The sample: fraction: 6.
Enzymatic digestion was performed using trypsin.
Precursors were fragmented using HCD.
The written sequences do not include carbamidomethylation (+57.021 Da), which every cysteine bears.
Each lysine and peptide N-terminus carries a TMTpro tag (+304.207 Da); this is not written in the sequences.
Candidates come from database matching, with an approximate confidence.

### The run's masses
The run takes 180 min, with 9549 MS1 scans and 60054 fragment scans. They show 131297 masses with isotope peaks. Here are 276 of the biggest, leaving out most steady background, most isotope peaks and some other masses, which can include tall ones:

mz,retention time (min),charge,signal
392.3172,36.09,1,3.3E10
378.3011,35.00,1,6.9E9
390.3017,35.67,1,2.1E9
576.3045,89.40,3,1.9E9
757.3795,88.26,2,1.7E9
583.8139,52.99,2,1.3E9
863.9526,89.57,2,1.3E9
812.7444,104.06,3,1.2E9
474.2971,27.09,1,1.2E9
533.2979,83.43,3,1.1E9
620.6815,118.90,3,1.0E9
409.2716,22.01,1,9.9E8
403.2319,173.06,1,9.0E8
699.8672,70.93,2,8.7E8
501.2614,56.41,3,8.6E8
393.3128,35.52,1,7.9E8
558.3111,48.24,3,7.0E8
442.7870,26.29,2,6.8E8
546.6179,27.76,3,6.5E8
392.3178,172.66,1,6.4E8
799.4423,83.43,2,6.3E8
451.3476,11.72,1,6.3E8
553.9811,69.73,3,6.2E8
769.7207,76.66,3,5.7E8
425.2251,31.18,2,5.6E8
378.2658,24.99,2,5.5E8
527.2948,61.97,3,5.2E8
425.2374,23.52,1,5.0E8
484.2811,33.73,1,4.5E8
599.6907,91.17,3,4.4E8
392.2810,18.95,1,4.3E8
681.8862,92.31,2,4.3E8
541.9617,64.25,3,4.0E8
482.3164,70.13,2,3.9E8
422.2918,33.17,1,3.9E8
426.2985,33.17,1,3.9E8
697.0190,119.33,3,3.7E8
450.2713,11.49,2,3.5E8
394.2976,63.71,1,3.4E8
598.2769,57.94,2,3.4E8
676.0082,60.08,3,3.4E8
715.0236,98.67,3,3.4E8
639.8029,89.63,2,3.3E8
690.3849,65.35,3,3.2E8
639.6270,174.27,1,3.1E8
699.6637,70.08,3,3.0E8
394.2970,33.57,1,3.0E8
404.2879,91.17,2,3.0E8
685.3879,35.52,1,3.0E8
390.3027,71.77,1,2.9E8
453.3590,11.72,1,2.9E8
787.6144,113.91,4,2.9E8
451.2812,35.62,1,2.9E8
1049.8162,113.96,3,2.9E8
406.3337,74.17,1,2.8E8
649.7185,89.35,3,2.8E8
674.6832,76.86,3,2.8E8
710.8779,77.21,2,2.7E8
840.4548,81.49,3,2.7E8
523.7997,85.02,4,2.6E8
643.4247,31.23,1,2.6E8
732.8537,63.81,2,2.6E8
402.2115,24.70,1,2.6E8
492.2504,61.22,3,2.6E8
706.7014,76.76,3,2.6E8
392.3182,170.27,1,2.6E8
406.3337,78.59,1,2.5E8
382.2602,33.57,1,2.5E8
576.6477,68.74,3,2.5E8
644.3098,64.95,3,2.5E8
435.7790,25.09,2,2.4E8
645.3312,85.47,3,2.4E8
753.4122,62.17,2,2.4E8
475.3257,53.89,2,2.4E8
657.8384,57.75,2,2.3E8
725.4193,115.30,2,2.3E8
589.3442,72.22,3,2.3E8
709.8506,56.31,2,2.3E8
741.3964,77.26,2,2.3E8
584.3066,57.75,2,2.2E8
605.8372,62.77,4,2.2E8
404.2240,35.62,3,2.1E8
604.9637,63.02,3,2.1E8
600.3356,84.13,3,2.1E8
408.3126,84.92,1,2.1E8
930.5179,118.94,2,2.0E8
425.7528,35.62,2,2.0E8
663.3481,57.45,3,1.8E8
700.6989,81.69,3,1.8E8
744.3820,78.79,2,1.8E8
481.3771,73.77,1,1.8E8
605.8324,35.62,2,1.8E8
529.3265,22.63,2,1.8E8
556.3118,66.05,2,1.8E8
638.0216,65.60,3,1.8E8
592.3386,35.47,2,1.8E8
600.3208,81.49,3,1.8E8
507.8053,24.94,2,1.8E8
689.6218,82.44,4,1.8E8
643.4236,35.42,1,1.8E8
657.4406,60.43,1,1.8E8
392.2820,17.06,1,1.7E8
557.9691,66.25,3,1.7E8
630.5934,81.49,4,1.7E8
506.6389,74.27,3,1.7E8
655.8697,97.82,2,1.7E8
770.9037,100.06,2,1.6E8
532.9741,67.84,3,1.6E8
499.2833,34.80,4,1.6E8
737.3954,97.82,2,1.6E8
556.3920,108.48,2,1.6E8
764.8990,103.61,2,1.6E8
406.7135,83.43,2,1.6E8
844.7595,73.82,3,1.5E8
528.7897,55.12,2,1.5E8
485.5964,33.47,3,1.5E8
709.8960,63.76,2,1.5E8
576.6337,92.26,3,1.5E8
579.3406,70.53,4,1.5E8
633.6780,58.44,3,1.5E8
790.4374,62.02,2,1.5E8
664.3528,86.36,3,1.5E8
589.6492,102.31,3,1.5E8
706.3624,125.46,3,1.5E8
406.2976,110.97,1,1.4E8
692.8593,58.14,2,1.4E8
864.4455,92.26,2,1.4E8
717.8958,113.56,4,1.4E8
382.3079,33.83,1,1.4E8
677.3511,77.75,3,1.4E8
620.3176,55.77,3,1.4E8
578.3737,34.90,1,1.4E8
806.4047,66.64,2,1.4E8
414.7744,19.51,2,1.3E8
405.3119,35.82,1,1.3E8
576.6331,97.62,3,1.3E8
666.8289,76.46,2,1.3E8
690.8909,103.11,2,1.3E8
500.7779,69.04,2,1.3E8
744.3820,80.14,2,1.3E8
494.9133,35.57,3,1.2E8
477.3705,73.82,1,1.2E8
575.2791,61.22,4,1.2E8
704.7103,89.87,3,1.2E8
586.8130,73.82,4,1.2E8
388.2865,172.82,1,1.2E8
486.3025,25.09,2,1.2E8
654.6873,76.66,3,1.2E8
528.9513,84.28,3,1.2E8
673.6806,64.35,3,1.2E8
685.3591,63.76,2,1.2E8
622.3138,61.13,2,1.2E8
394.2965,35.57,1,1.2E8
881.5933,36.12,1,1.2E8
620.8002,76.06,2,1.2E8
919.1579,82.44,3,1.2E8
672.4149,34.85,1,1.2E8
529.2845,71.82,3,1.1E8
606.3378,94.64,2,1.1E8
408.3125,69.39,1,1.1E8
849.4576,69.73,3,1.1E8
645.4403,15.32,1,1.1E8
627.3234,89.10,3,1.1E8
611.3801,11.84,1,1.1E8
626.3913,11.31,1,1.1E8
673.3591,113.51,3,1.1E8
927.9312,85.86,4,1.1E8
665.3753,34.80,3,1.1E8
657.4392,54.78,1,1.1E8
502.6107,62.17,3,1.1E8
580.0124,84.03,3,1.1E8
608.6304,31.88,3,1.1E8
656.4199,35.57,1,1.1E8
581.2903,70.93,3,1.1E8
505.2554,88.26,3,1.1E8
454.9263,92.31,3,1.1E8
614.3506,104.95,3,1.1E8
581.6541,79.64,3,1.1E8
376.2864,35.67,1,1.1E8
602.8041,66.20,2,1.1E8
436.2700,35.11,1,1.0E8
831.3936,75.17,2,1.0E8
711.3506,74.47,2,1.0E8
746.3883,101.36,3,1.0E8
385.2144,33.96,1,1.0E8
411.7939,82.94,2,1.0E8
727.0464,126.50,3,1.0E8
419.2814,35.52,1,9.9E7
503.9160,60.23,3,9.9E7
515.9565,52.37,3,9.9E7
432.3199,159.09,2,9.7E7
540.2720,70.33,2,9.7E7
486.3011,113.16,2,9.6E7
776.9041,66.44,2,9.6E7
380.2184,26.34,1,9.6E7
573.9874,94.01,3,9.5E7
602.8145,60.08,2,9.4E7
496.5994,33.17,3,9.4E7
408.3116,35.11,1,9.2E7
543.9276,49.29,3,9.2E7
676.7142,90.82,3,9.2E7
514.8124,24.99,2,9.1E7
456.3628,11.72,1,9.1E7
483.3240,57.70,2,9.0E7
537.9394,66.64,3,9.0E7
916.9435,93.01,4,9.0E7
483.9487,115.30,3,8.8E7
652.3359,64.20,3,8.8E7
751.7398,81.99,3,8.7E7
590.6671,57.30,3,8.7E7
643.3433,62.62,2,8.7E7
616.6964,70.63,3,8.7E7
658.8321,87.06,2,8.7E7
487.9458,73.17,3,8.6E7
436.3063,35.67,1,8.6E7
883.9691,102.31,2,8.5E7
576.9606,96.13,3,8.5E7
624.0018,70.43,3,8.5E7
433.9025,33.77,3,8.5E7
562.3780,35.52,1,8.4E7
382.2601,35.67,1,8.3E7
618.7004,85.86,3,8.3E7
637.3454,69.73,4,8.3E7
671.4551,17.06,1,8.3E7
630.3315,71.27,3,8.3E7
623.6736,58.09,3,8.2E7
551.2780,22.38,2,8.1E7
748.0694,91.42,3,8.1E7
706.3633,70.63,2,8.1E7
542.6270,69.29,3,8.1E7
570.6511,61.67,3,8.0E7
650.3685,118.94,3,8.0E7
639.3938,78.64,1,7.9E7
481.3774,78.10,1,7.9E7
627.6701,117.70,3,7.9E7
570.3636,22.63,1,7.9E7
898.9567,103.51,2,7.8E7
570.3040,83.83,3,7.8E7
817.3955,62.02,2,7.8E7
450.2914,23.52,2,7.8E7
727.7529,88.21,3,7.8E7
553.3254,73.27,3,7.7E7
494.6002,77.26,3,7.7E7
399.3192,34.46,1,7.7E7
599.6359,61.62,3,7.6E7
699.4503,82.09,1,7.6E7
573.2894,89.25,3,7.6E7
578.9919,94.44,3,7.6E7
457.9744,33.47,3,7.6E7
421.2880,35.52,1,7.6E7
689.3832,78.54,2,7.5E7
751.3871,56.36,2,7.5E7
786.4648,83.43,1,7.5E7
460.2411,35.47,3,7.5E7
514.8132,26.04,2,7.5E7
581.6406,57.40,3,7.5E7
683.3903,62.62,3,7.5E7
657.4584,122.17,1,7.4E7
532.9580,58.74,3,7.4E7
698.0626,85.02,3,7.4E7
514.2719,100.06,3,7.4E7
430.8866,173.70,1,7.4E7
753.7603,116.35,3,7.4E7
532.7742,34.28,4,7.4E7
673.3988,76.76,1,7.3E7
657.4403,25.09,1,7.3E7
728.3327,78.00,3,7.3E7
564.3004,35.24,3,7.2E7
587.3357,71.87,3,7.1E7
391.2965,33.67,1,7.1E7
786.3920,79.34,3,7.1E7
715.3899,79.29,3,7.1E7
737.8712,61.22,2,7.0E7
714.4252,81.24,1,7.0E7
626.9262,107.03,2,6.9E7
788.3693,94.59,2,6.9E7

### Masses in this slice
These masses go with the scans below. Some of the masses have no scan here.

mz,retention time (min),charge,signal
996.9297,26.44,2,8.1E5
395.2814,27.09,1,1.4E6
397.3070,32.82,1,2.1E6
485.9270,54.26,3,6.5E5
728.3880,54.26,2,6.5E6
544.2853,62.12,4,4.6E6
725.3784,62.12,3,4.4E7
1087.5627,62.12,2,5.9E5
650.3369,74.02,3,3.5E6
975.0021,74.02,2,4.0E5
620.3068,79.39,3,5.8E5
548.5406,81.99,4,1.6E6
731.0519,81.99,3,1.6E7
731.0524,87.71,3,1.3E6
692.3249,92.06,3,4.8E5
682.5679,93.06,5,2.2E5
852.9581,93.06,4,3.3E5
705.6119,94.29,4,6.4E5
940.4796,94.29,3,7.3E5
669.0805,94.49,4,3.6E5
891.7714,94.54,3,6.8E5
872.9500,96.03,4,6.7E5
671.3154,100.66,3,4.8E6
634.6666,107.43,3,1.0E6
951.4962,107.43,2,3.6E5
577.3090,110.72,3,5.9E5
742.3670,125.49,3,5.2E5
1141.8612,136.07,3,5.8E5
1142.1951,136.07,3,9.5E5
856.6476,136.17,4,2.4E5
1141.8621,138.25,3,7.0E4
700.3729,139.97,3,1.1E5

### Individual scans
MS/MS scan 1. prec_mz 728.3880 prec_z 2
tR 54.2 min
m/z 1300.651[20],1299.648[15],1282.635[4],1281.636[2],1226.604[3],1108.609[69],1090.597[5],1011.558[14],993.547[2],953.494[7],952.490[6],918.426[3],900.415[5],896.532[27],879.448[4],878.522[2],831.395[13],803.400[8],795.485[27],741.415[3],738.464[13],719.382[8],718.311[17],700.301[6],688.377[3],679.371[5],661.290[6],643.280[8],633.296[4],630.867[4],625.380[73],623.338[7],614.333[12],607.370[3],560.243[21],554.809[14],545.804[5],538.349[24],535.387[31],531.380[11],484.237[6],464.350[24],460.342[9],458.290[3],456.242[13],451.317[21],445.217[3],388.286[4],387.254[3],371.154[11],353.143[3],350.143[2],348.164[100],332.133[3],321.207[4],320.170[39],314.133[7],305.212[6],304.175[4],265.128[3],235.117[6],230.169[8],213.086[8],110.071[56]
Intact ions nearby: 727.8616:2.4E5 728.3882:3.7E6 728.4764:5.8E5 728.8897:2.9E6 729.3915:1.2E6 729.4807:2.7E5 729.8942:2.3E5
Possible identities:
1. T[+79.9663]MTISSK (fairly high, 90%)
What each peak is: intact tag 305.212, y1 451.317, y2 538.349, y3-H2O 607.370, y3 625.380, b3-H2O 700.301, b3 718.311, precursor-H2O²⁺ 719.382, y4 738.464, a4 803.400, b4 831.395, b5-H2O 900.415, b5 918.426

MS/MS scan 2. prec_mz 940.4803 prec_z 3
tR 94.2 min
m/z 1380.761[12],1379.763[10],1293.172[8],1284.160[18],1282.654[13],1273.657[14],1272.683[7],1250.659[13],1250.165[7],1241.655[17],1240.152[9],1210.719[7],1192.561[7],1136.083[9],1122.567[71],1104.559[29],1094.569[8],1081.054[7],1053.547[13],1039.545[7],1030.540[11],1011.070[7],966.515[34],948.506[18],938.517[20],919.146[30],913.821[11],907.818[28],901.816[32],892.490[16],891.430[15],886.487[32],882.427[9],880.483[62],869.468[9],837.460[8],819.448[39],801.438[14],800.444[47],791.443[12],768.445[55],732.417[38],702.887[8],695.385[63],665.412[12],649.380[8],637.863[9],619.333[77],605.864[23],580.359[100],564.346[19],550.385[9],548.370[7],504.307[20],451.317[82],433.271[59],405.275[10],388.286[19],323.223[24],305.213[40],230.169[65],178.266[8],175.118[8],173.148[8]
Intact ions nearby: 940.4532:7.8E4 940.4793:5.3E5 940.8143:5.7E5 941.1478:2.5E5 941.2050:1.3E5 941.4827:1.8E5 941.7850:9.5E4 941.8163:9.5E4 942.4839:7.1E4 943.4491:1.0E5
Possible identities:
1. QADLSFSS[+79.9663]PVEM[+15.9949]KN[+0.9840]EK (fairly high, 90%)
What each peak is: intact tag 305.213, a1 405.275, b1 433.271, y1 451.317, b2 504.307, y4²⁺ 564.346, y2 580.359, y5-CH4SO²⁺ 605.864, b3 619.333, y5²⁺ 637.863, y3 695.385, b4 732.417, y8-CH4SO²⁺ 768.445, y8-H2O²⁺ 791.443, y8²⁺ 800.444, b5-H2O 801.438, b5 819.448, precursor-H3PO4³⁺ 907.818, precursor-CH4SO³⁺ 919.146, a6 938.517, b6-H2O 948.506, b6 966.515, b7 1053.547, b8-H3PO4 1122.567, y5-CH4SO 1210.719

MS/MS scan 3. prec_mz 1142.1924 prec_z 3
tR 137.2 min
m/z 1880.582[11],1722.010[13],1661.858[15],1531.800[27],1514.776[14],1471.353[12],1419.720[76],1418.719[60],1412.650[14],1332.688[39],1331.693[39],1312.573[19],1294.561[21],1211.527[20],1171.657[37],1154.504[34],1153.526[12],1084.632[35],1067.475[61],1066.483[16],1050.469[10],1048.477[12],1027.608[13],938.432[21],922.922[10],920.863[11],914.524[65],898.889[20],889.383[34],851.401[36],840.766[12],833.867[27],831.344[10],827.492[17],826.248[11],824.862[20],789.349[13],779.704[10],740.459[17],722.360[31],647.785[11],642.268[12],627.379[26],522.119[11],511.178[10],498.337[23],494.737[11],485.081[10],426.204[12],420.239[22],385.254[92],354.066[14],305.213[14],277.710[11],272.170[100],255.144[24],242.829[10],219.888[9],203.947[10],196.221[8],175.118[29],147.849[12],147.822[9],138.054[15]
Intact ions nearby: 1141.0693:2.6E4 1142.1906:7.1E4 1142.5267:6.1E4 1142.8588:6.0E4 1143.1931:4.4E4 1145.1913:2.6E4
Possible identities:
1. DSSQESQ[+0.9840]SGT[+79.9663]VSDAELSCSGISSLEILPR (fairly high, 85%)
2. none of these (very low, 15%)
What each peak is: y1 175.118, y2-NH3 255.144, y2 272.170, intact tag 305.213, y3 385.254, b1 420.239, y4 498.337, y5 627.379, b4 722.360, y6 740.459, y7 827.492, b5 851.401, y8 914.524, b6 938.432, y9 1027.608, b7 1067.475, y10 1084.632, b8 1154.504, y11 1171.657, b9 1211.527, b10-H3PO4 1294.561, y12 1331.693, y12 M+1 1332.688, y13 1418.719, y13 M+1 1419.720, y14-NH3 1514.776, y14 1531.800

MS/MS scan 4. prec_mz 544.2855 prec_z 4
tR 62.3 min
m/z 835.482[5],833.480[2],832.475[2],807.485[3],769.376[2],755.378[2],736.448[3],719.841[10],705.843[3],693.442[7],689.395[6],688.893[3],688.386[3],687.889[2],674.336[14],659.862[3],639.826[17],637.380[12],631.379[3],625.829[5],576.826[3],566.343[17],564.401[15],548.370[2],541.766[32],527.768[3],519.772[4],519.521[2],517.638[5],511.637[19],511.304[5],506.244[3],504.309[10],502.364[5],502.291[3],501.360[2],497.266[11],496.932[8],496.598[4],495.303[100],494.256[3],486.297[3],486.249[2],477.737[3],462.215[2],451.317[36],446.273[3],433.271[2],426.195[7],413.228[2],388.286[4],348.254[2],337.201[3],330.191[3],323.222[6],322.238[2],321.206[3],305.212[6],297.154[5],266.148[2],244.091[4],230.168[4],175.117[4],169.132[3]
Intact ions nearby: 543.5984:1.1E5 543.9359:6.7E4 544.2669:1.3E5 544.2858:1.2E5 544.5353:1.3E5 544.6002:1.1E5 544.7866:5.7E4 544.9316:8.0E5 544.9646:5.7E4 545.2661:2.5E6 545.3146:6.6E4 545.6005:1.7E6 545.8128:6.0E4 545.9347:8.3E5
Possible identities:
1. TRS[+79.9663]PQQPVCVADK (fairly high, 90%)
2. T[+79.9663]RSPQQPVCVADK (very low, 10%)
What each peak is (best match): intact tag 305.212, y1 451.317, b5²⁺ 477.737, b6²⁺ 541.766, y2 566.343, b3-H3PO4 631.379, y3 637.380, b8²⁺ 639.826, b9²⁺ 719.841, y4 736.448, b10²⁺ 769.376

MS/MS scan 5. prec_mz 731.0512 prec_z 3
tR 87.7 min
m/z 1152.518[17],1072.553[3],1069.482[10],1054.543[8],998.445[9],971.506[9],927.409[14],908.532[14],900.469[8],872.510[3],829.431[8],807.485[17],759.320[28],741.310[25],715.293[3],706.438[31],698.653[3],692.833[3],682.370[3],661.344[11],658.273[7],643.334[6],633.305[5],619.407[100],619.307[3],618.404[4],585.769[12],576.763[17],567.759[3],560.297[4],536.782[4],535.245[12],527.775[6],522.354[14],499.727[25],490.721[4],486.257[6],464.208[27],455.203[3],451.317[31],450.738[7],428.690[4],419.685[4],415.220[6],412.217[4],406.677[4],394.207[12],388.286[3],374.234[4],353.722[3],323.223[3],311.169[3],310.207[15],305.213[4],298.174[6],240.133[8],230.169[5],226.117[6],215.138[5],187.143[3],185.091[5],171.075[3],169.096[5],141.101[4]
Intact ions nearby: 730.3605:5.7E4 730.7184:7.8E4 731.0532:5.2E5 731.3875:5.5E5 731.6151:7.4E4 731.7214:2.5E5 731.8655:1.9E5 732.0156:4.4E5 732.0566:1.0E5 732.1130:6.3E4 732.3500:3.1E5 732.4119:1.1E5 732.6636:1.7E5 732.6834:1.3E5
Possible identities:
1. S[+79.9663]GETPAAATLTTSPAK (high, 99%)
What each peak is: PA-CO internal 141.101, PA internal 169.096, SP internal 185.091, TL-CO internal 187.143, TL internal 215.138, PAA internal 240.133, intact tag 305.213, y3²⁺ 310.207, PAAA internal 311.169, y4²⁺ 353.722, PAAAT internal 412.217, y1 451.317, y2 522.354, b3-H3PO4 560.297, y3 619.407, b3 658.273, b4-H3PO4 661.344, y4 706.438, b4-H2O 741.310, b4 759.320, y5 807.485, b6-H3PO4 829.431, b7-H3PO4 900.469, y6 908.532, b6 927.409, b8-H3PO4 971.506, b7 998.445, b8 1069.482, b9-H3PO4 1072.553, b9-H2O 1152.518

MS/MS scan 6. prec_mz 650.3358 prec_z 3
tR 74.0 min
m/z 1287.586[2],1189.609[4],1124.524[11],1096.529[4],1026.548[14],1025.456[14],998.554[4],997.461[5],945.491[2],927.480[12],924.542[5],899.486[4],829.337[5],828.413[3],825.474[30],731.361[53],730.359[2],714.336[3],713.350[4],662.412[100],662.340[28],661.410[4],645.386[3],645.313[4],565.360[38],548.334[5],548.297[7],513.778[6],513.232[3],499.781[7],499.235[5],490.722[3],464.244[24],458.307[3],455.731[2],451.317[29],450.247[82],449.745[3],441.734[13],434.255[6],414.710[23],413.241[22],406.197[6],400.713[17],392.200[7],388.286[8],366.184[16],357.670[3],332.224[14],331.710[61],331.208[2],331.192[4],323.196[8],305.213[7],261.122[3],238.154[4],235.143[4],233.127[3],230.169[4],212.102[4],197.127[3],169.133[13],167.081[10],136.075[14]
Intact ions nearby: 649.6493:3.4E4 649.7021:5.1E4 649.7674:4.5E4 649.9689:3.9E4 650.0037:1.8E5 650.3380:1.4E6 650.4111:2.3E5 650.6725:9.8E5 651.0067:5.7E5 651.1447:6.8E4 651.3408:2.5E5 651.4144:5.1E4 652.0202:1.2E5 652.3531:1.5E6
Possible identities:
1. ENNS[+79.9663]PVVYPNK (high, 99%)
What each peak is: imm. Y 136.075, PV-CO internal 169.133, PV internal 197.127, PN internal 212.102, YP-CO internal 233.127, YP internal 261.122, intact tag 305.213, y3-NH3²⁺ 323.196, y3²⁺ 331.710, y4²⁺ 413.241, b1 434.255, y1 451.317, b2 548.297, y2-NH3 548.334, y2 565.360, b3-NH3 645.313, y3-NH3 645.386, b3 662.340, y3 662.412, b4-H3PO4 731.361, y4 825.474, b5-H3PO4 828.413, b4 829.337, y5 924.542, b6-H3PO4 927.480, a6 997.461, b6 1025.456, b7-H3PO4 1026.548, a7 1096.529, b7 1124.524, b8-H3PO4 1189.609, b8 1287.586

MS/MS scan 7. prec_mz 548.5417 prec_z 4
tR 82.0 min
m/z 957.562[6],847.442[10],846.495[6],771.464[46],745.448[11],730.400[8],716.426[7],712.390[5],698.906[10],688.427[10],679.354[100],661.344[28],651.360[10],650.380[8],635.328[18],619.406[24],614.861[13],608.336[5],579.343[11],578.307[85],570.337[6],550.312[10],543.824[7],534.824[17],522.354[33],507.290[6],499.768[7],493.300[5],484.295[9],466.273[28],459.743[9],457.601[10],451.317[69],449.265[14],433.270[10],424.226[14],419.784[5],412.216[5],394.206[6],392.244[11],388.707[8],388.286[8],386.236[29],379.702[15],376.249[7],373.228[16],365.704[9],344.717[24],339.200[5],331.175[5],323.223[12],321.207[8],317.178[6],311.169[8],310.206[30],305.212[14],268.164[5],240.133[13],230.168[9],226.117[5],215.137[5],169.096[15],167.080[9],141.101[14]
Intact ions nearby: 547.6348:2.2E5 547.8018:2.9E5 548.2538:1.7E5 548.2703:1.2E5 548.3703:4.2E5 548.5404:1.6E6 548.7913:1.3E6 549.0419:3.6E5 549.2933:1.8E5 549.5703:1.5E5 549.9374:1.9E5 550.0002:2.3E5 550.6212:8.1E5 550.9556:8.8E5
Same neutral mass as scan 5, in a different charge state, but 6 min earlier. A modification may sit on another residue here, which would move the fragments between the two sites. Shared peaks include that scan's y1, y2, y3 and y3²⁺.
Possible identities:
1. SGETPAAATLTTS[+79.9663]PAK (fairly high, 95%)
What each peak is: PA-CO internal 141.101, PA internal 169.096, TL internal 215.137, PAA internal 240.133, intact tag 305.212, y3²⁺ 310.206, PAAA internal 311.169, y4-H3PO4²⁺ 344.717, b1 392.244, PAAAT internal 412.216, b2 449.265, y1 451.317, y2 522.354, a3 550.312, b3 578.307, y3 619.406, a4 651.360, b4-H2O 661.344, b4 679.354, y4-H3PO4 688.427, b6 847.442

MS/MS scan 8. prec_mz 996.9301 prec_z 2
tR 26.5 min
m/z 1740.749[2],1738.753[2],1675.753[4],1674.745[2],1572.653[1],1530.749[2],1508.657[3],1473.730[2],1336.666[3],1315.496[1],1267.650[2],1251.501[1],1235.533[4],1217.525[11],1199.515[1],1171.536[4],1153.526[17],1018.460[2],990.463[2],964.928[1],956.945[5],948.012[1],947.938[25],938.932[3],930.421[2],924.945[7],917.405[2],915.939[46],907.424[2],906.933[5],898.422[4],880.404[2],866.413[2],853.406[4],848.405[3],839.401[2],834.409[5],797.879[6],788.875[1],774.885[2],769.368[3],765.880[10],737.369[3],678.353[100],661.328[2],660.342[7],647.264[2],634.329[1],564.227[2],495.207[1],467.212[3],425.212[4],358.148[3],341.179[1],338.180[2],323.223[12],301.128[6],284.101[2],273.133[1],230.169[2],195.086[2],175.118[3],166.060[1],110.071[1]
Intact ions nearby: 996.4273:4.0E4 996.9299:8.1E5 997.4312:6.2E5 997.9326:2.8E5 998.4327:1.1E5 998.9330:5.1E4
Possible identities:
1. YHGHS[+79.9663]M[+15.9949]SDPGVSYR (low, 45%)
2. none of these (low, 55%)
What each peak is: imm. H 110.071, y1 175.118, HG internal 195.086, y2 338.180, PGVS internal 341.179, y3 425.212, y6-H2O 660.342, y6-NH3 661.328, y6 678.353, y8 880.404, precursor-H3PO4²⁺ 947.938, precursor-CH4SO²⁺ 964.928, b8-H3PO4 1217.525, b8-CH4SO 1251.501, b8 1315.496

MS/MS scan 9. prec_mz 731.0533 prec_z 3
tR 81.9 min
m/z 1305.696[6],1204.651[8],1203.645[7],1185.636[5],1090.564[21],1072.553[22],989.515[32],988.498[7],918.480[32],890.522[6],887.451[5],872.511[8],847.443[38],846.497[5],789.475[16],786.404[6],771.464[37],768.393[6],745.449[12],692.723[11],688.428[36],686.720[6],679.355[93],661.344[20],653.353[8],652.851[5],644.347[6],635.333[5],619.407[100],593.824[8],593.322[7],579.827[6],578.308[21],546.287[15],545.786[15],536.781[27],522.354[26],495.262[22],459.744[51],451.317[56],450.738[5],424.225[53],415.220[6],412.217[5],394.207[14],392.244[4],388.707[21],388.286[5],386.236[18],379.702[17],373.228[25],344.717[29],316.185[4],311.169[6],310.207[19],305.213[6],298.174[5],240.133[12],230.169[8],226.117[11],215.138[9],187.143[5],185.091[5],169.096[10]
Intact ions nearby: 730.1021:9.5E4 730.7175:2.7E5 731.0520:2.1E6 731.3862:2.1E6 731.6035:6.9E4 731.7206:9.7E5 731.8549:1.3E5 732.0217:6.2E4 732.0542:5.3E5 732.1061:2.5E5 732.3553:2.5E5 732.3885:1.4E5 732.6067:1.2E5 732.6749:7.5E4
The same neutral mass as scan 7, in a different charge state and at about the same time. The peaks in common include scan 7's b1, b3, b4, b6, y1, y2, y3 and y3²⁺.
Possible identities:
1. SGETPAAATLTTS[+79.9663]PAK (high, 99%)
What each peak is: PA internal 169.096, TL-CO internal 187.143, TL internal 215.138, PAA internal 240.133, TLT-H2O internal 298.174, intact tag 305.213, y3²⁺ 310.207, PAAA internal 311.169, TLT internal 316.185, y4-H3PO4²⁺ 344.717, b1 392.244, PAAAT internal 412.217, y1 451.317, y2 522.354, b3 578.308, y3 619.407, b4-H2O 661.344, b4 679.355, y4-H3PO4 688.428, y4-H2O 768.393, y4 786.404, y5-H3PO4 789.475, b6 847.443, y5 887.451, y6-H3PO4 890.522, b7 918.480, y6 988.498, b8 989.515, b9-H2O 1072.553, b9 1090.564, b10-H2O 1185.636, b10 1203.645, b10 M+1 1204.651

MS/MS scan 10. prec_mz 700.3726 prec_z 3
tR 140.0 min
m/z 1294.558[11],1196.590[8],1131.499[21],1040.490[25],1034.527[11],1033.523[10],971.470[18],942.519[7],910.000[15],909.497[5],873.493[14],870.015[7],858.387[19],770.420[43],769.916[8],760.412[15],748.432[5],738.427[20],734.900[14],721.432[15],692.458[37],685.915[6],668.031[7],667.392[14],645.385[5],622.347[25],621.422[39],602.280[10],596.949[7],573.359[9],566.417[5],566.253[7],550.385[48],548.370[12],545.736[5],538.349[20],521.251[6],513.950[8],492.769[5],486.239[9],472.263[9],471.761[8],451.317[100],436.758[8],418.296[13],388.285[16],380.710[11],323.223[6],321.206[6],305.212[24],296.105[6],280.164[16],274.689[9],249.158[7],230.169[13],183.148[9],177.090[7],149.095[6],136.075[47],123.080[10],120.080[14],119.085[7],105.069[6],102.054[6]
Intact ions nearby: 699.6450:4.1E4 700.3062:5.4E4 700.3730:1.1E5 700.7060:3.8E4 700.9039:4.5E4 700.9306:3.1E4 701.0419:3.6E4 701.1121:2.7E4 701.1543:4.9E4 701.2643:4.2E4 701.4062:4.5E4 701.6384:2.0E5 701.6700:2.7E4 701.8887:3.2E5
Possible identities:
1. LGS[+79.9663]TDLCYIAAVK (medium, 65%)
2. LGST[+79.9663]DLCYIAAVK (very low, 35%)
What each peak is (best match): imm. Y 136.075, intact tag 305.212, b1 418.296, y1 451.317, y2 550.385, y3 621.422, b4-H3PO4 645.385, y4 692.458, b5-H3PO4 760.412, b5 858.387, b6-H3PO4 873.493, b6 971.470, b7-H3PO4 1033.523, b7-H3PO4 M+1 1034.527, b7 1131.499, b8-H3PO4 1196.590, b8 1294.558

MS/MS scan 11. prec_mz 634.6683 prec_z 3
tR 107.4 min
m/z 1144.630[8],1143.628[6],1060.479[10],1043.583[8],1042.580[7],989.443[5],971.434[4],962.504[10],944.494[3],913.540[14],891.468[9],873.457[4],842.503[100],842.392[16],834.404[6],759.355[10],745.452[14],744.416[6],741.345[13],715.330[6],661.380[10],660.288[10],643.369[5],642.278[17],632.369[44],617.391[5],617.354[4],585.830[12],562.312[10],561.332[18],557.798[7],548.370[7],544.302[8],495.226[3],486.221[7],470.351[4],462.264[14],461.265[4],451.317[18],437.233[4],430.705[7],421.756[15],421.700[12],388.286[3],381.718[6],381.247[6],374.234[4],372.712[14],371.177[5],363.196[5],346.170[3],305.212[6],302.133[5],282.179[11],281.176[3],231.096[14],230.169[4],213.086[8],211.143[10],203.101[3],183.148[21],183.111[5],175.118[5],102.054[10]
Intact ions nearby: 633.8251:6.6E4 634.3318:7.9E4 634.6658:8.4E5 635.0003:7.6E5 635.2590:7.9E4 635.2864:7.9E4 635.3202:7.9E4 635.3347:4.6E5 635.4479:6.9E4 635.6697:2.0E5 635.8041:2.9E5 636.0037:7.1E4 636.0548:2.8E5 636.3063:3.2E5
Possible identities:
1. S[+79.9663]STVTEAPIAVVTSR (fairly high, 85%)
2. SS[+79.9663]TVTEAPIAVVTSR (very low, 10%)
What each peak is (best match): imm. E 102.054, y1 175.118, PI-CO internal 183.148, TE-CO internal 203.101, PI internal 211.143, TE-H2O internal 213.086, TE internal 231.096, API internal 282.179, TEA internal 302.133, intact tag 305.212, y3-NH3 346.170, y3 363.196, PIAV internal 381.247, y8²⁺ 421.756, b2-H3PO4 461.265, y4 462.264, y5-NH3 544.302, y5 561.332, b3-H3PO4 562.312, y6 632.369, b3-H2O 642.278, b3 660.288, b4-H3PO4 661.380, b4-H2O 741.345, y7 745.452, b4 759.355, b5-H2O 842.392, y8 842.503, b6-H3PO4 891.468, y9 913.540, b7-H3PO4 962.504, b6-H2O 971.434, b6 989.443, y10 1042.580, y10 M+1 1043.583, b7 1060.479, y11 1143.628, y11 M+1 1144.630

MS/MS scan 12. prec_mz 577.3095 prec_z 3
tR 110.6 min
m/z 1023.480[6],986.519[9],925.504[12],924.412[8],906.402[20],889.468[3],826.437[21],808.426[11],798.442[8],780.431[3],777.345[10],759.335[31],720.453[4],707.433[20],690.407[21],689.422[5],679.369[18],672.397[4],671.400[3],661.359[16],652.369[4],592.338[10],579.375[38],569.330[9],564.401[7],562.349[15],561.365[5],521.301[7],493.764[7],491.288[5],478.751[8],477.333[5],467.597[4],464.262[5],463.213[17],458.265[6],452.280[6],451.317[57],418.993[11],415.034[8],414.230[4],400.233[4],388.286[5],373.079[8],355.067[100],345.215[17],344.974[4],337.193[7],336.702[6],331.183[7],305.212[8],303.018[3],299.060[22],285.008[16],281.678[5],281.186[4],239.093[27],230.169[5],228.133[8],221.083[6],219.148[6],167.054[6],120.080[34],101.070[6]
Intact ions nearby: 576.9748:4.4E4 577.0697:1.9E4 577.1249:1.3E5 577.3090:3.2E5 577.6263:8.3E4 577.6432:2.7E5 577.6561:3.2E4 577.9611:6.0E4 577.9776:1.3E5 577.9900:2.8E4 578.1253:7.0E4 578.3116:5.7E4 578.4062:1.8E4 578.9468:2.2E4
Possible identities:
1. FS[+79.9663]ASFVQQK (high, 99%)
What each peak is: imm. Q 101.070, imm. F 120.080, VQ internal 228.133, y2-NH3²⁺ 281.678, intact tag 305.212, y1 451.317, b1 452.280, b2-H3PO4 521.301, y2-H2O 561.365, y2-NH3 562.349, y2 579.375, b3-H3PO4 592.338, b4-H3PO4 679.369, y3-H2O 689.422, y3-NH3 690.407, y3 707.433, b4-H2O 759.335, b4 777.345, b5-H3PO4 826.437, b5-H2O 906.402, b5 924.412, b6-H3PO4 925.504, b6 1023.480

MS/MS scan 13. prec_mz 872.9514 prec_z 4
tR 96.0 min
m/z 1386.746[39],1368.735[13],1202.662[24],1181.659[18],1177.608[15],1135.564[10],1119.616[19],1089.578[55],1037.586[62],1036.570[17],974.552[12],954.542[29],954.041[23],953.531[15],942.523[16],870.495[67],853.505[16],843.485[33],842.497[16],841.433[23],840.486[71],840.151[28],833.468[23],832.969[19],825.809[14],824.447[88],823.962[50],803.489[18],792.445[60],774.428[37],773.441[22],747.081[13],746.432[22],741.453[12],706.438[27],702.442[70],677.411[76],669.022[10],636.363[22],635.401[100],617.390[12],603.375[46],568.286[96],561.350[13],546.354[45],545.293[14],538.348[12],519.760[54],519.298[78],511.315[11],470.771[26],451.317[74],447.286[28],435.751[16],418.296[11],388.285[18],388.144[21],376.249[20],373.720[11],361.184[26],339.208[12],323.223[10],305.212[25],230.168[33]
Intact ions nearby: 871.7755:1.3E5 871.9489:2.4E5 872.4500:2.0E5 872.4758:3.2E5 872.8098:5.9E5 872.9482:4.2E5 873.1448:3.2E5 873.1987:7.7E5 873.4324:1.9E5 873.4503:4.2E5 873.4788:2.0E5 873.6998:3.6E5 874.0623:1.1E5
Possible identities:
1. AAVGVTGNDITT[+79.9663]PPNKEPPPS[+79.9663]PEK (medium, 80%)
2. AAVGVTGNDIT[+79.9663]TPPNKEPPPS[+79.9663]PEK (very low, 15%)
What each peak is (best match): intact tag 305.212, y3²⁺ 339.208, y4-H3PO4²⁺ 373.720, b1 376.249, TGND internal 388.144, b2 447.286, y1 451.317, y6-H3PO4²⁺ 470.771, y7-H3PO4²⁺ 519.298, y6²⁺ 519.760, b3 546.354, y7²⁺ 568.286, b4 603.375, y12³⁺ 669.022, y3 677.411, b5 702.442, PPNK internal 741.453, y4-H3PO4 746.432, PNKE internal 773.441, b6 803.489, b7-H2O 842.497, y5-H3PO4 843.485, PPNKE internal 870.495, y12-H3PO4²⁺ 954.041, y12-H3PO4²⁺ M+1 954.542, b8 974.552, y7-H3PO4 1037.586, b9 1089.578, y7 1135.564, b17²⁺ 1177.608, b10 1202.662, b12-H3PO4 1386.746

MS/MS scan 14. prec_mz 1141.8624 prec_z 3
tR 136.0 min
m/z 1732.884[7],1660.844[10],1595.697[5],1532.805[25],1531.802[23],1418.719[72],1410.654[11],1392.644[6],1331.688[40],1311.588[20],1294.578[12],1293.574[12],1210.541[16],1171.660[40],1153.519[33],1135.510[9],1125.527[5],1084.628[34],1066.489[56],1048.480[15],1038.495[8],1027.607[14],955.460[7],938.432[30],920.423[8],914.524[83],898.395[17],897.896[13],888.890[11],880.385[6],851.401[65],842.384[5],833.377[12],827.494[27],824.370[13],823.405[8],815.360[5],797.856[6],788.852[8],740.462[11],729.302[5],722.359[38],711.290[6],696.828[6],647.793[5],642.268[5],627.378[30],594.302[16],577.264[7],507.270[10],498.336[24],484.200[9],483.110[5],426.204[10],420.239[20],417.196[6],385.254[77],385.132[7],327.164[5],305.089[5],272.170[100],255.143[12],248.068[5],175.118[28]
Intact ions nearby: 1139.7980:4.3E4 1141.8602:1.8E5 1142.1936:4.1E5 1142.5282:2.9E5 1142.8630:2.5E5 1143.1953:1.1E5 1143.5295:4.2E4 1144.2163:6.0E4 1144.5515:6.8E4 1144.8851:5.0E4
Against scan 3, the neutral mass is about 0.99 Da lighter. Recurring here: that scan's y7, y8, y9, y10, y11, y12, y13 and y14. Shifted by that mass: scan 3's b7 to 1066.489, b8 to 1153.519, b9 to 1210.541.
Possible identities:
1. DSSQESQSGTVS[+79.9663]DAELSCSGISSLEILPR (fairly high, 90%)
2. DSSQESQSGT[+79.9663]VSDAELSCSGISSLEILPR (very low, 10%)
What each peak is (best match): y1 175.118, SC internal 248.068, y2-NH3 255.143, y2 272.170, CSG internal 305.089, y3 385.254, SSLE internal 417.196, b1 420.239, S[+79.9663]DAE internal 483.110, y4 498.336, b2 507.270, b3 594.302, y5 627.378, b4 722.359, y6 740.462, a5 823.405, y7 827.494, b5 851.401, y8 914.524, b6-H2O 920.423, b6 938.432, y9 1027.607, a7 1038.495, b7-H2O 1048.480, b7 1066.489, y10 1084.628, a8 1125.527, b8-H2O 1135.510, b8 1153.519, y11 1171.660, b9 1210.541, b10-H2O 1293.574, b10-H2O M+1 1294.578, b10 1311.588, y12 1331.688, b11-H2O 1392.644, b11 1410.654, y13 1418.719, y14 1531.802, y14 M+1 1532.805, y15 1660.844

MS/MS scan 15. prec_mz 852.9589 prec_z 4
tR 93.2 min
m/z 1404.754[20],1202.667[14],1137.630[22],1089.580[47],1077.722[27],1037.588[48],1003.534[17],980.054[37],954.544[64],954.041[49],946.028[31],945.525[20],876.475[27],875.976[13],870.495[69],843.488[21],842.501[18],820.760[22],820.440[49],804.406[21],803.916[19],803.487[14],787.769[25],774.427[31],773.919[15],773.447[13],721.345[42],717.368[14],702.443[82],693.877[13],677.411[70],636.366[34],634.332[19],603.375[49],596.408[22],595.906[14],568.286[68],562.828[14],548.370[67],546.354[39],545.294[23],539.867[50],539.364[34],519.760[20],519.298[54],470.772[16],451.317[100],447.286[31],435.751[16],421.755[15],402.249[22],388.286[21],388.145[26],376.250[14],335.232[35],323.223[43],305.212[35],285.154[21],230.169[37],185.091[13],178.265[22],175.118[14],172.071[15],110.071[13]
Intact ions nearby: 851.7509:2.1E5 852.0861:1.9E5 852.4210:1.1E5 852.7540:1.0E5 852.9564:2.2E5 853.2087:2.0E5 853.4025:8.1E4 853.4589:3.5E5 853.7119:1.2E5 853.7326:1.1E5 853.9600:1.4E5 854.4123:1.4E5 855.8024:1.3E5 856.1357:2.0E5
Possible identities:
1. AAVGVTGNDITTPPNKEPPPS[+79.9663]PEK (high, 98%)
What each peak is: intact tag 305.212, b1 376.250, TGND internal 388.145, b2 447.286, y1 451.317, y6-H3PO4²⁺ 470.772, y7-H3PO4²⁺ 519.298, y6²⁺ 519.760, b3 546.354, y7²⁺ 568.286, b4 603.375, y3 677.411, b5 702.443, PNKE internal 773.447, b6 803.487, b7-H2O 842.501, y5-H3PO4 843.488, PPNKE internal 870.495, y12-H3PO4²⁺ 954.041, y12-H3PO4²⁺ M+1 954.544, y7-H3PO4 1037.588, b9 1089.580, b17²⁺ 1137.630, b10 1202.667, b12 1404.754

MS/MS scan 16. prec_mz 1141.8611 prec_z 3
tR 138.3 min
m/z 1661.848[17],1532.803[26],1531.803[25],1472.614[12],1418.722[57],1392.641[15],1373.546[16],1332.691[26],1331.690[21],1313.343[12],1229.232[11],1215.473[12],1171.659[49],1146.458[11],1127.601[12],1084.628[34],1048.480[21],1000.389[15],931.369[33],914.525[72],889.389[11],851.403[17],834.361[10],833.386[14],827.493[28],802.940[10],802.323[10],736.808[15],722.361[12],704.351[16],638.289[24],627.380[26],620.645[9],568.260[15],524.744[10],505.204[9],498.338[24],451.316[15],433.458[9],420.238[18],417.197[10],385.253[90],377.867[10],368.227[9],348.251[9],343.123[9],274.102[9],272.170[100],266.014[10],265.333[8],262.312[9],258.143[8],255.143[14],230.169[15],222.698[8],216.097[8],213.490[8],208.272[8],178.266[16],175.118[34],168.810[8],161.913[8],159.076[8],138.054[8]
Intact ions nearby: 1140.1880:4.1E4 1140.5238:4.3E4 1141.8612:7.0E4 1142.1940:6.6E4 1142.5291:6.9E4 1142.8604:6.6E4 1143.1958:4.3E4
Possible identities:
1. DS[+79.9663]SQESQSGTVSDAELSCSGISSLEILPR (low, 50%)
2. DSS[+79.9663]QESQSGTVSDAELSCSGISSLEILPR (low, 50%)
What each peak is (best match): GT internal 159.076, y1 175.118, SQ internal 216.097, y2-NH3 255.143, GTV internal 258.143, y2 272.170, SDA internal 274.102, y3-NH3 368.227, y3 385.253, SSLE internal 417.197, b1 420.238, y4 498.338, y5 627.380, b4-H3PO4 704.351, b4 802.323, y7 827.493, b5-H3PO4 833.386, y8 914.525, b5 931.369, b6-H2O 1000.389, b7-H3PO4 1048.480, y10 1084.628, b7 1146.458, y11 1171.659, b8-H2O 1215.473, y12 1331.690, y12 M+1 1332.691, b10-H2O 1373.546, b11-H3PO4 1392.641, y13 1418.722, b11-H2O 1472.614, y14 1531.803, y14 M+1 1532.803

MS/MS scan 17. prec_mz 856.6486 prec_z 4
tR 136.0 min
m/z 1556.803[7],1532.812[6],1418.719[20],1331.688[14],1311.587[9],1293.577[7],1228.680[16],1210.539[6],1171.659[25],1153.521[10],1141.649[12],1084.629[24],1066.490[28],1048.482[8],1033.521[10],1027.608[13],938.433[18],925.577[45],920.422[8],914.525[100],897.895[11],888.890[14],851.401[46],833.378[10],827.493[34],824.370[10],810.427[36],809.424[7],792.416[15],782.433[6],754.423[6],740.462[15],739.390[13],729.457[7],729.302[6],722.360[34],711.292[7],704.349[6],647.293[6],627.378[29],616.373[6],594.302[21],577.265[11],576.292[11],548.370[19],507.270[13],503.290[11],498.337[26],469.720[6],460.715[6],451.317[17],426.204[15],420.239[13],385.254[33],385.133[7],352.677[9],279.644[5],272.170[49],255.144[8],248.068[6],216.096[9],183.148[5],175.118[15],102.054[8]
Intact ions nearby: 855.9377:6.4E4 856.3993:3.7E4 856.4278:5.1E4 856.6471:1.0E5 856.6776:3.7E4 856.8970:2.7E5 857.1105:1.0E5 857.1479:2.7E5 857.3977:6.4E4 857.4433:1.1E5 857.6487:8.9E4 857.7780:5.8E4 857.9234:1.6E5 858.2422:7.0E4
Same neutral mass as scan 14, in a different charge state and at about the same time. A modification may sit on another residue here, which would move the fragments between the two sites. Shared peaks include scan 14's y6, y7, y8, y9, y10, y11, y12 and y13.
Possible identities:
1. DSSQESQSGT[+79.9663]VSDAELSCSGISSLEILPR (medium, 65%)
2. DSSQESQSGTVS[+79.9663]DAELSCSGISSLEILPR (very low, 35%)
What each peak is (best match): imm. E 102.054, y1 175.118, SQ internal 216.096, SC internal 248.068, y2-NH3 255.144, y2 272.170, y3 385.254, b1 420.239, y4 498.337, b2 507.270, b3-H2O 576.292, b3 594.302, y5 627.378, b4-H2O 704.349, b4 722.360, y6 740.462, y7 827.493, b5 851.401, y8 914.525, b6-H2O 920.422, b6 938.433, y9 1027.608, b7-H2O 1048.482, b7 1066.490, y10 1084.629, b8 1153.521, y11 1171.659, b9 1210.539, b10-H3PO4 1293.577, y12 1331.688, y13 1418.719

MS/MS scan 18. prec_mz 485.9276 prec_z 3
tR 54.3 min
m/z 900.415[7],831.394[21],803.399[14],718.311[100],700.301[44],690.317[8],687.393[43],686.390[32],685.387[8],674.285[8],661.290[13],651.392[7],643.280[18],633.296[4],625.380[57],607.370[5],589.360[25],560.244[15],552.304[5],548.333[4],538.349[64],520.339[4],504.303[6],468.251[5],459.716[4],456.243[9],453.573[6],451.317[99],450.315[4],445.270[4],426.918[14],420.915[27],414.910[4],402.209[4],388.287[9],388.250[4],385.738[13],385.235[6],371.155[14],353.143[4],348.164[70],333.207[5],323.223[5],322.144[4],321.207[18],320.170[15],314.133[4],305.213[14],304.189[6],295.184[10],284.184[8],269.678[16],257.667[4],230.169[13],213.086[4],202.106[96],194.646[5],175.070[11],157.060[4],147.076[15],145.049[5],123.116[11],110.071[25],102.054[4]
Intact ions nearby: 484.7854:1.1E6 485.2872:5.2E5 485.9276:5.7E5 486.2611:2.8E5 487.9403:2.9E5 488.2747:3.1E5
The same neutral mass as scan 1, at another charge and at about the same time. Recurring here: scan 1's b3, b4, y1, y2 and y3.
Possible identities:
1. T[+79.9663]MTISSK (fairly high, 90%)
What each peak is: y2²⁺ 269.678, y3-H2O²⁺ 304.189, intact tag 305.213, y1 451.317, y2-H2O 520.339, y2 538.349, y3-H2O 607.370, y3 625.380, a3 690.317, b3-H2O 700.301, b3 718.311, a4 803.399, b4 831.394, b5-H2O 900.415

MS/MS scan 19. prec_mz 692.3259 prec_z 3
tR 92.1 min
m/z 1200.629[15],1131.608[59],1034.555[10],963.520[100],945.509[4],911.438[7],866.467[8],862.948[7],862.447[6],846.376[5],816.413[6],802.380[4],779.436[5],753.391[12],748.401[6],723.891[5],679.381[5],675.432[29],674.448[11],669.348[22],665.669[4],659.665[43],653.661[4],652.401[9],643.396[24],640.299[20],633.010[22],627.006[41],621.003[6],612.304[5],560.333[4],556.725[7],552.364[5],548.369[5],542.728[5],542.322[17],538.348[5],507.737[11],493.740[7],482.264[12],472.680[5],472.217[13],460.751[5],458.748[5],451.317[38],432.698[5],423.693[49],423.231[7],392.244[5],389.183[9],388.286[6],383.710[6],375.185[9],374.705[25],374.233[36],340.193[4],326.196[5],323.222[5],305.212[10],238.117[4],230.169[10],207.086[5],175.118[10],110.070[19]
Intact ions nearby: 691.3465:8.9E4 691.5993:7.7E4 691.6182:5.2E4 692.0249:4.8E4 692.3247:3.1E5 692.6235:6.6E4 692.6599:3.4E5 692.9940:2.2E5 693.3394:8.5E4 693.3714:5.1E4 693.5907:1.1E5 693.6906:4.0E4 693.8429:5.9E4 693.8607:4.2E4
Possible identities:
1. S[+79.9663]PAHS[+79.9663]PAPSYLQSLR (high, 98%)
What each peak is: imm. H 110.070, y1 175.118, intact tag 305.212, b4-H3PO4²⁺ 340.193, b4²⁺ 389.183, b5-H3PO4²⁺ 423.693, b5²⁺ 472.680, y8²⁺ 482.264, b7-H3PO4²⁺ 507.737, b3-H3PO4 542.322, b7²⁺ 556.725, a3 612.304, b3 640.299, precursor-H3PO4³⁺ 659.665, y12-H3PO4²⁺ 669.348, b4-H3PO4 679.381, y14-H3PO4²⁺ 753.391, y6 779.436, y14²⁺ 802.380, b5-H3PO4 846.376, y7 866.467, y8-H2O 945.509, y8 963.520, y9 1034.555, y10 1131.608, y11-H3PO4 1200.629

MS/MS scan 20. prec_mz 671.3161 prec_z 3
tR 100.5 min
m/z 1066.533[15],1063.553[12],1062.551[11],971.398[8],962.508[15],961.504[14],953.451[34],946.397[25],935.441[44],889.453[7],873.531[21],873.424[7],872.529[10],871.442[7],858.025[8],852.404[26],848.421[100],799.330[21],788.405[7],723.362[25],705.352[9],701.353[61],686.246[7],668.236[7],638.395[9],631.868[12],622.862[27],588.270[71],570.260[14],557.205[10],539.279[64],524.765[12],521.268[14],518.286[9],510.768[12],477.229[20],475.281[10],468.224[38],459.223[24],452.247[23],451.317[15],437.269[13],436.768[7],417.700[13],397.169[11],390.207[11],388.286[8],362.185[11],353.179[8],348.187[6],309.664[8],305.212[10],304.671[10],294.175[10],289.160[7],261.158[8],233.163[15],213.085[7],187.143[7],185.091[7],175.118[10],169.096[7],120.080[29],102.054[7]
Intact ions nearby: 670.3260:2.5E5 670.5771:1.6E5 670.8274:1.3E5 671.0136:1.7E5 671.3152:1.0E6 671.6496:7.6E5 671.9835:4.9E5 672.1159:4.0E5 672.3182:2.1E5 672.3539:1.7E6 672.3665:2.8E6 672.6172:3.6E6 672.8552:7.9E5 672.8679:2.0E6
Possible identities:
1. M[+15.9949]SPSETLFLES[+79.9663]TNR (medium, 80%)
2. M[+15.9949]SPSETLFLEST[+79.9663]NR (very low, 15%)
What each peak is (best match): imm. E 102.054, imm. F 120.080, y1 175.118, SP internal 185.091, LF-CO internal 233.163, LF internal 261.158, y2 289.160, intact tag 305.212, y3 390.207, b1 452.247, y4-H3PO4 459.223, b2-CH4SO 475.281, b2-H2O 521.268, b2 539.279, y4 557.205, y5-H3PO4 588.270, y5-H2O 668.236, y5 686.246, y6-H3PO4 701.353, b4-H2O 705.352, b4 723.362, b5-CH4SO 788.405, y6 799.330, y7-H3PO4 848.421, b5 852.404, b6-CH4SO 889.453, b6-H2O 935.441, y7 946.397, b6 953.451, y8-H3PO4 961.504, y8-H3PO4 M+1 962.508, y9-H3PO4 1062.551, y9-H3PO4 M+1 1063.553, b7 1066.533

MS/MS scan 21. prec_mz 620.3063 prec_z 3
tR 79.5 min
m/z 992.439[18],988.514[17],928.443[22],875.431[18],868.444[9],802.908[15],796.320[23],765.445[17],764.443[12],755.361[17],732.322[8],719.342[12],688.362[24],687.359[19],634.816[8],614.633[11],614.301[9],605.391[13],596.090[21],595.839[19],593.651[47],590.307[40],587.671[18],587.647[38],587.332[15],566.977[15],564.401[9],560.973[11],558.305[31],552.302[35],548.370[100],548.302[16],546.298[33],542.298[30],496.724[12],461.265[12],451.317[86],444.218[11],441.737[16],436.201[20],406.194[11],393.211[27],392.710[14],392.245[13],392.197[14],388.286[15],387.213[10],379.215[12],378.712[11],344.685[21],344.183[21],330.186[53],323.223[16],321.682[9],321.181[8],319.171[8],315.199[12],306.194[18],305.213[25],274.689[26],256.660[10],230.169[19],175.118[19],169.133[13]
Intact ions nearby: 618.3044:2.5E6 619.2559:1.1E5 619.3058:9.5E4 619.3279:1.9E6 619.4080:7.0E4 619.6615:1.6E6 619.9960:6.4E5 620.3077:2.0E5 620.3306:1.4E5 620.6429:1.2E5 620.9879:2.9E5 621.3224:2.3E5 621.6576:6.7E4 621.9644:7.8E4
Possible identities:
1. RS[+79.9663]QDLGVQFPGDR (low, 50%)
2. none of these (low, 50%)
What each peak is: y1 175.118, intact tag 305.213, b4-H3PO4²⁺ 387.213, b4²⁺ 436.201, y4 444.218, precursor-H3PO4³⁺ 587.647, precursor-H2O³⁺ 614.301, precursor-NH3³⁺ 614.633, b8²⁺ 634.816, y6 719.342, y8 875.431, y9 988.514

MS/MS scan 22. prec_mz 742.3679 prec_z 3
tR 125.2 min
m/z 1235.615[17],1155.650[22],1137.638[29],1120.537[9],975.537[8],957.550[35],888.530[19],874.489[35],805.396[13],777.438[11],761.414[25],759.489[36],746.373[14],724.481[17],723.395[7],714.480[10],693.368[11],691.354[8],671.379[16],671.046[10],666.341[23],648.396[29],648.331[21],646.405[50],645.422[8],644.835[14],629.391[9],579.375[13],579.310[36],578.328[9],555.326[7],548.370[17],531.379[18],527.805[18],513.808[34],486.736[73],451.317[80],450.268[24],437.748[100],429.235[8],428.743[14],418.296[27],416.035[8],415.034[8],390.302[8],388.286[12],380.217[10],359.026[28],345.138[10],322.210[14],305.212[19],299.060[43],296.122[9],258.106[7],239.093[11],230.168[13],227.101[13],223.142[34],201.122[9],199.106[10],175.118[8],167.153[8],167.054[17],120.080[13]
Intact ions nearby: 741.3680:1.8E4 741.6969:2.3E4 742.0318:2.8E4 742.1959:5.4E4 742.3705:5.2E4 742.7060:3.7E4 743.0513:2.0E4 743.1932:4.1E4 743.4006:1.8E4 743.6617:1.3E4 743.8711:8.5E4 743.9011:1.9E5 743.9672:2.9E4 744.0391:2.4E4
Possible identities:
1. LIDLES[+79.9663]PTPES[+79.9663]QK (high, 99%)
What each peak is: PT internal 199.106, PE internal 227.101, intact tag 305.212, a1 390.302, b1 418.296, y5-H3PO4²⁺ 437.748, y1 451.317, y5²⁺ 486.736, b2 531.379, y2 579.375, b3 646.405, y3-H3PO4 648.396, y3 746.373, b4 759.489, y4-H3PO4 777.438, y5-H3PO4 874.489, b5 888.530, b6-H3PO4 957.550, y6-H3PO4 975.537, b8-H3PO4 1155.650, b8-H2O 1235.615

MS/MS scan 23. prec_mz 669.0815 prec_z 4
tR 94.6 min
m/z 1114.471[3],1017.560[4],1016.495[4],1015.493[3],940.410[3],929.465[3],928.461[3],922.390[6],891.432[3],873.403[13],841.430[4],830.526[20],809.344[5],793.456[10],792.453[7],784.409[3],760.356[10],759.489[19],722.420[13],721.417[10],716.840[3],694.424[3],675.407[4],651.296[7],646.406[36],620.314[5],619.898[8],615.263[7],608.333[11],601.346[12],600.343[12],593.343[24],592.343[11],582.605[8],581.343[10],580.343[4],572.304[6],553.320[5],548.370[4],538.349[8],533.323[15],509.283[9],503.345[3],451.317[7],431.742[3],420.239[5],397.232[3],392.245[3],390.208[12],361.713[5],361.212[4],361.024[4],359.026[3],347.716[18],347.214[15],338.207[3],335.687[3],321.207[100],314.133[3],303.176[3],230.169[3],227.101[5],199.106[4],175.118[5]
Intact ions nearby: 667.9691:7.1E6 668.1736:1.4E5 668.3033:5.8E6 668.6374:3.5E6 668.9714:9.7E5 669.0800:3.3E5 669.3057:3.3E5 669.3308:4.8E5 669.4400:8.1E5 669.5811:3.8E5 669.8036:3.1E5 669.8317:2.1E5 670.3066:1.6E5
Possible identities:
1. DIILAPESCEGS[+79.9663]PSSAHSK (fairly high, 95%)
What each peak is: PES internal 314.133, y3²⁺ 338.207, a1 392.245, b1 420.239, y1 451.317, y7²⁺ 509.283, b2 533.323, y2 538.349, y9-H3PO4²⁺ 572.304, y14³⁺ 615.263, b3 646.406, y3 675.407, y11-H3PO4²⁺ 716.840, b4 759.489, y12-H3PO4²⁺ 760.356, y12²⁺ 809.344, b5 830.526, y14-H3PO4²⁺ 873.403, y14²⁺ 922.390, y7 1017.560

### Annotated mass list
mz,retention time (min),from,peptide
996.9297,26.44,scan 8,YHGHS[+79.9663]M[+15.9949]SDPGVSYR (only a guess)
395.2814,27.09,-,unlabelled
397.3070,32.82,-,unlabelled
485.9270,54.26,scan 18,T[+79.9663]MTISSK
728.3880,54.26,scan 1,T[+79.9663]MTISSK
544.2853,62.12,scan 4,TRS[+79.9663]PQQPVCVADK (site uncertain)
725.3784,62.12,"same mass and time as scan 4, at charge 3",TRS[+79.9663]PQQPVCVADK (site uncertain)
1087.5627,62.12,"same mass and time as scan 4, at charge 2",TRS[+79.9663]PQQPVCVADK (site uncertain)
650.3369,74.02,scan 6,ENNS[+79.9663]PVVYPNK
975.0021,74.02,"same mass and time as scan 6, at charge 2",ENNS[+79.9663]PVVYPNK
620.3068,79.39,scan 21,RS[+79.9663]QDLGVQFPGDR (uncertain)
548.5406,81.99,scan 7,SGETPAAATLTTS[+79.9663]PAK
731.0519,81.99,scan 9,SGETPAAATLTTS[+79.9663]PAK
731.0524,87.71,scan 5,S[+79.9663]GETPAAATLTTSPAK
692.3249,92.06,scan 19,S[+79.9663]PAHS[+79.9663]PAPSYLQSLR
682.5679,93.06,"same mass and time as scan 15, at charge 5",AAVGVTGNDITTPPNKEPPPS[+79.9663]PEK
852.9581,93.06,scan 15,AAVGVTGNDITTPPNKEPPPS[+79.9663]PEK
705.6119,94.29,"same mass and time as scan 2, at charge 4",QADLSFSS[+79.9663]PVEM[+15.9949]KN[+0.9840]EK
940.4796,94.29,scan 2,QADLSFSS[+79.9663]PVEM[+15.9949]KN[+0.9840]EK
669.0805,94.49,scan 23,DIILAPESCEGS[+79.9663]PSSAHSK
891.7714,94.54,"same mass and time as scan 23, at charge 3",DIILAPESCEGS[+79.9663]PSSAHSK
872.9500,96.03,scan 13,AAVGVTGNDITT[+79.9663]PPNKEPPPS[+79.9663]PEK (site uncertain)
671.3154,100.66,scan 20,M[+15.9949]SPSETLFLES[+79.9663]TNR (site uncertain)
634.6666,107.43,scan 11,S[+79.9663]STVTEAPIAVVTSR (site uncertain)
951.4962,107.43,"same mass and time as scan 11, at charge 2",S[+79.9663]STVTEAPIAVVTSR (site uncertain)
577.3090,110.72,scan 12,FS[+79.9663]ASFVQQK
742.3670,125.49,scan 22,LIDLES[+79.9663]PTPES[+79.9663]QK
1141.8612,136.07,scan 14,DSSQESQSGTVS[+79.9663]DAELSCSGISSLEILPR (site uncertain)
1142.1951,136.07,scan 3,DSSQESQ[+0.9840]SGT[+79.9663]VSDAELSCSGISSLEILPR
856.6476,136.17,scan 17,DSSQESQSGT[+79.9663]VSDAELSCSGISSLEILPR (site uncertain)
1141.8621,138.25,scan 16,DS[+79.9663]SQESQSGTVSDAELSCSGISSLEILPR (site uncertain)
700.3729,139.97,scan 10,LGS[+79.9663]TDLCYIAAVK (site uncertain)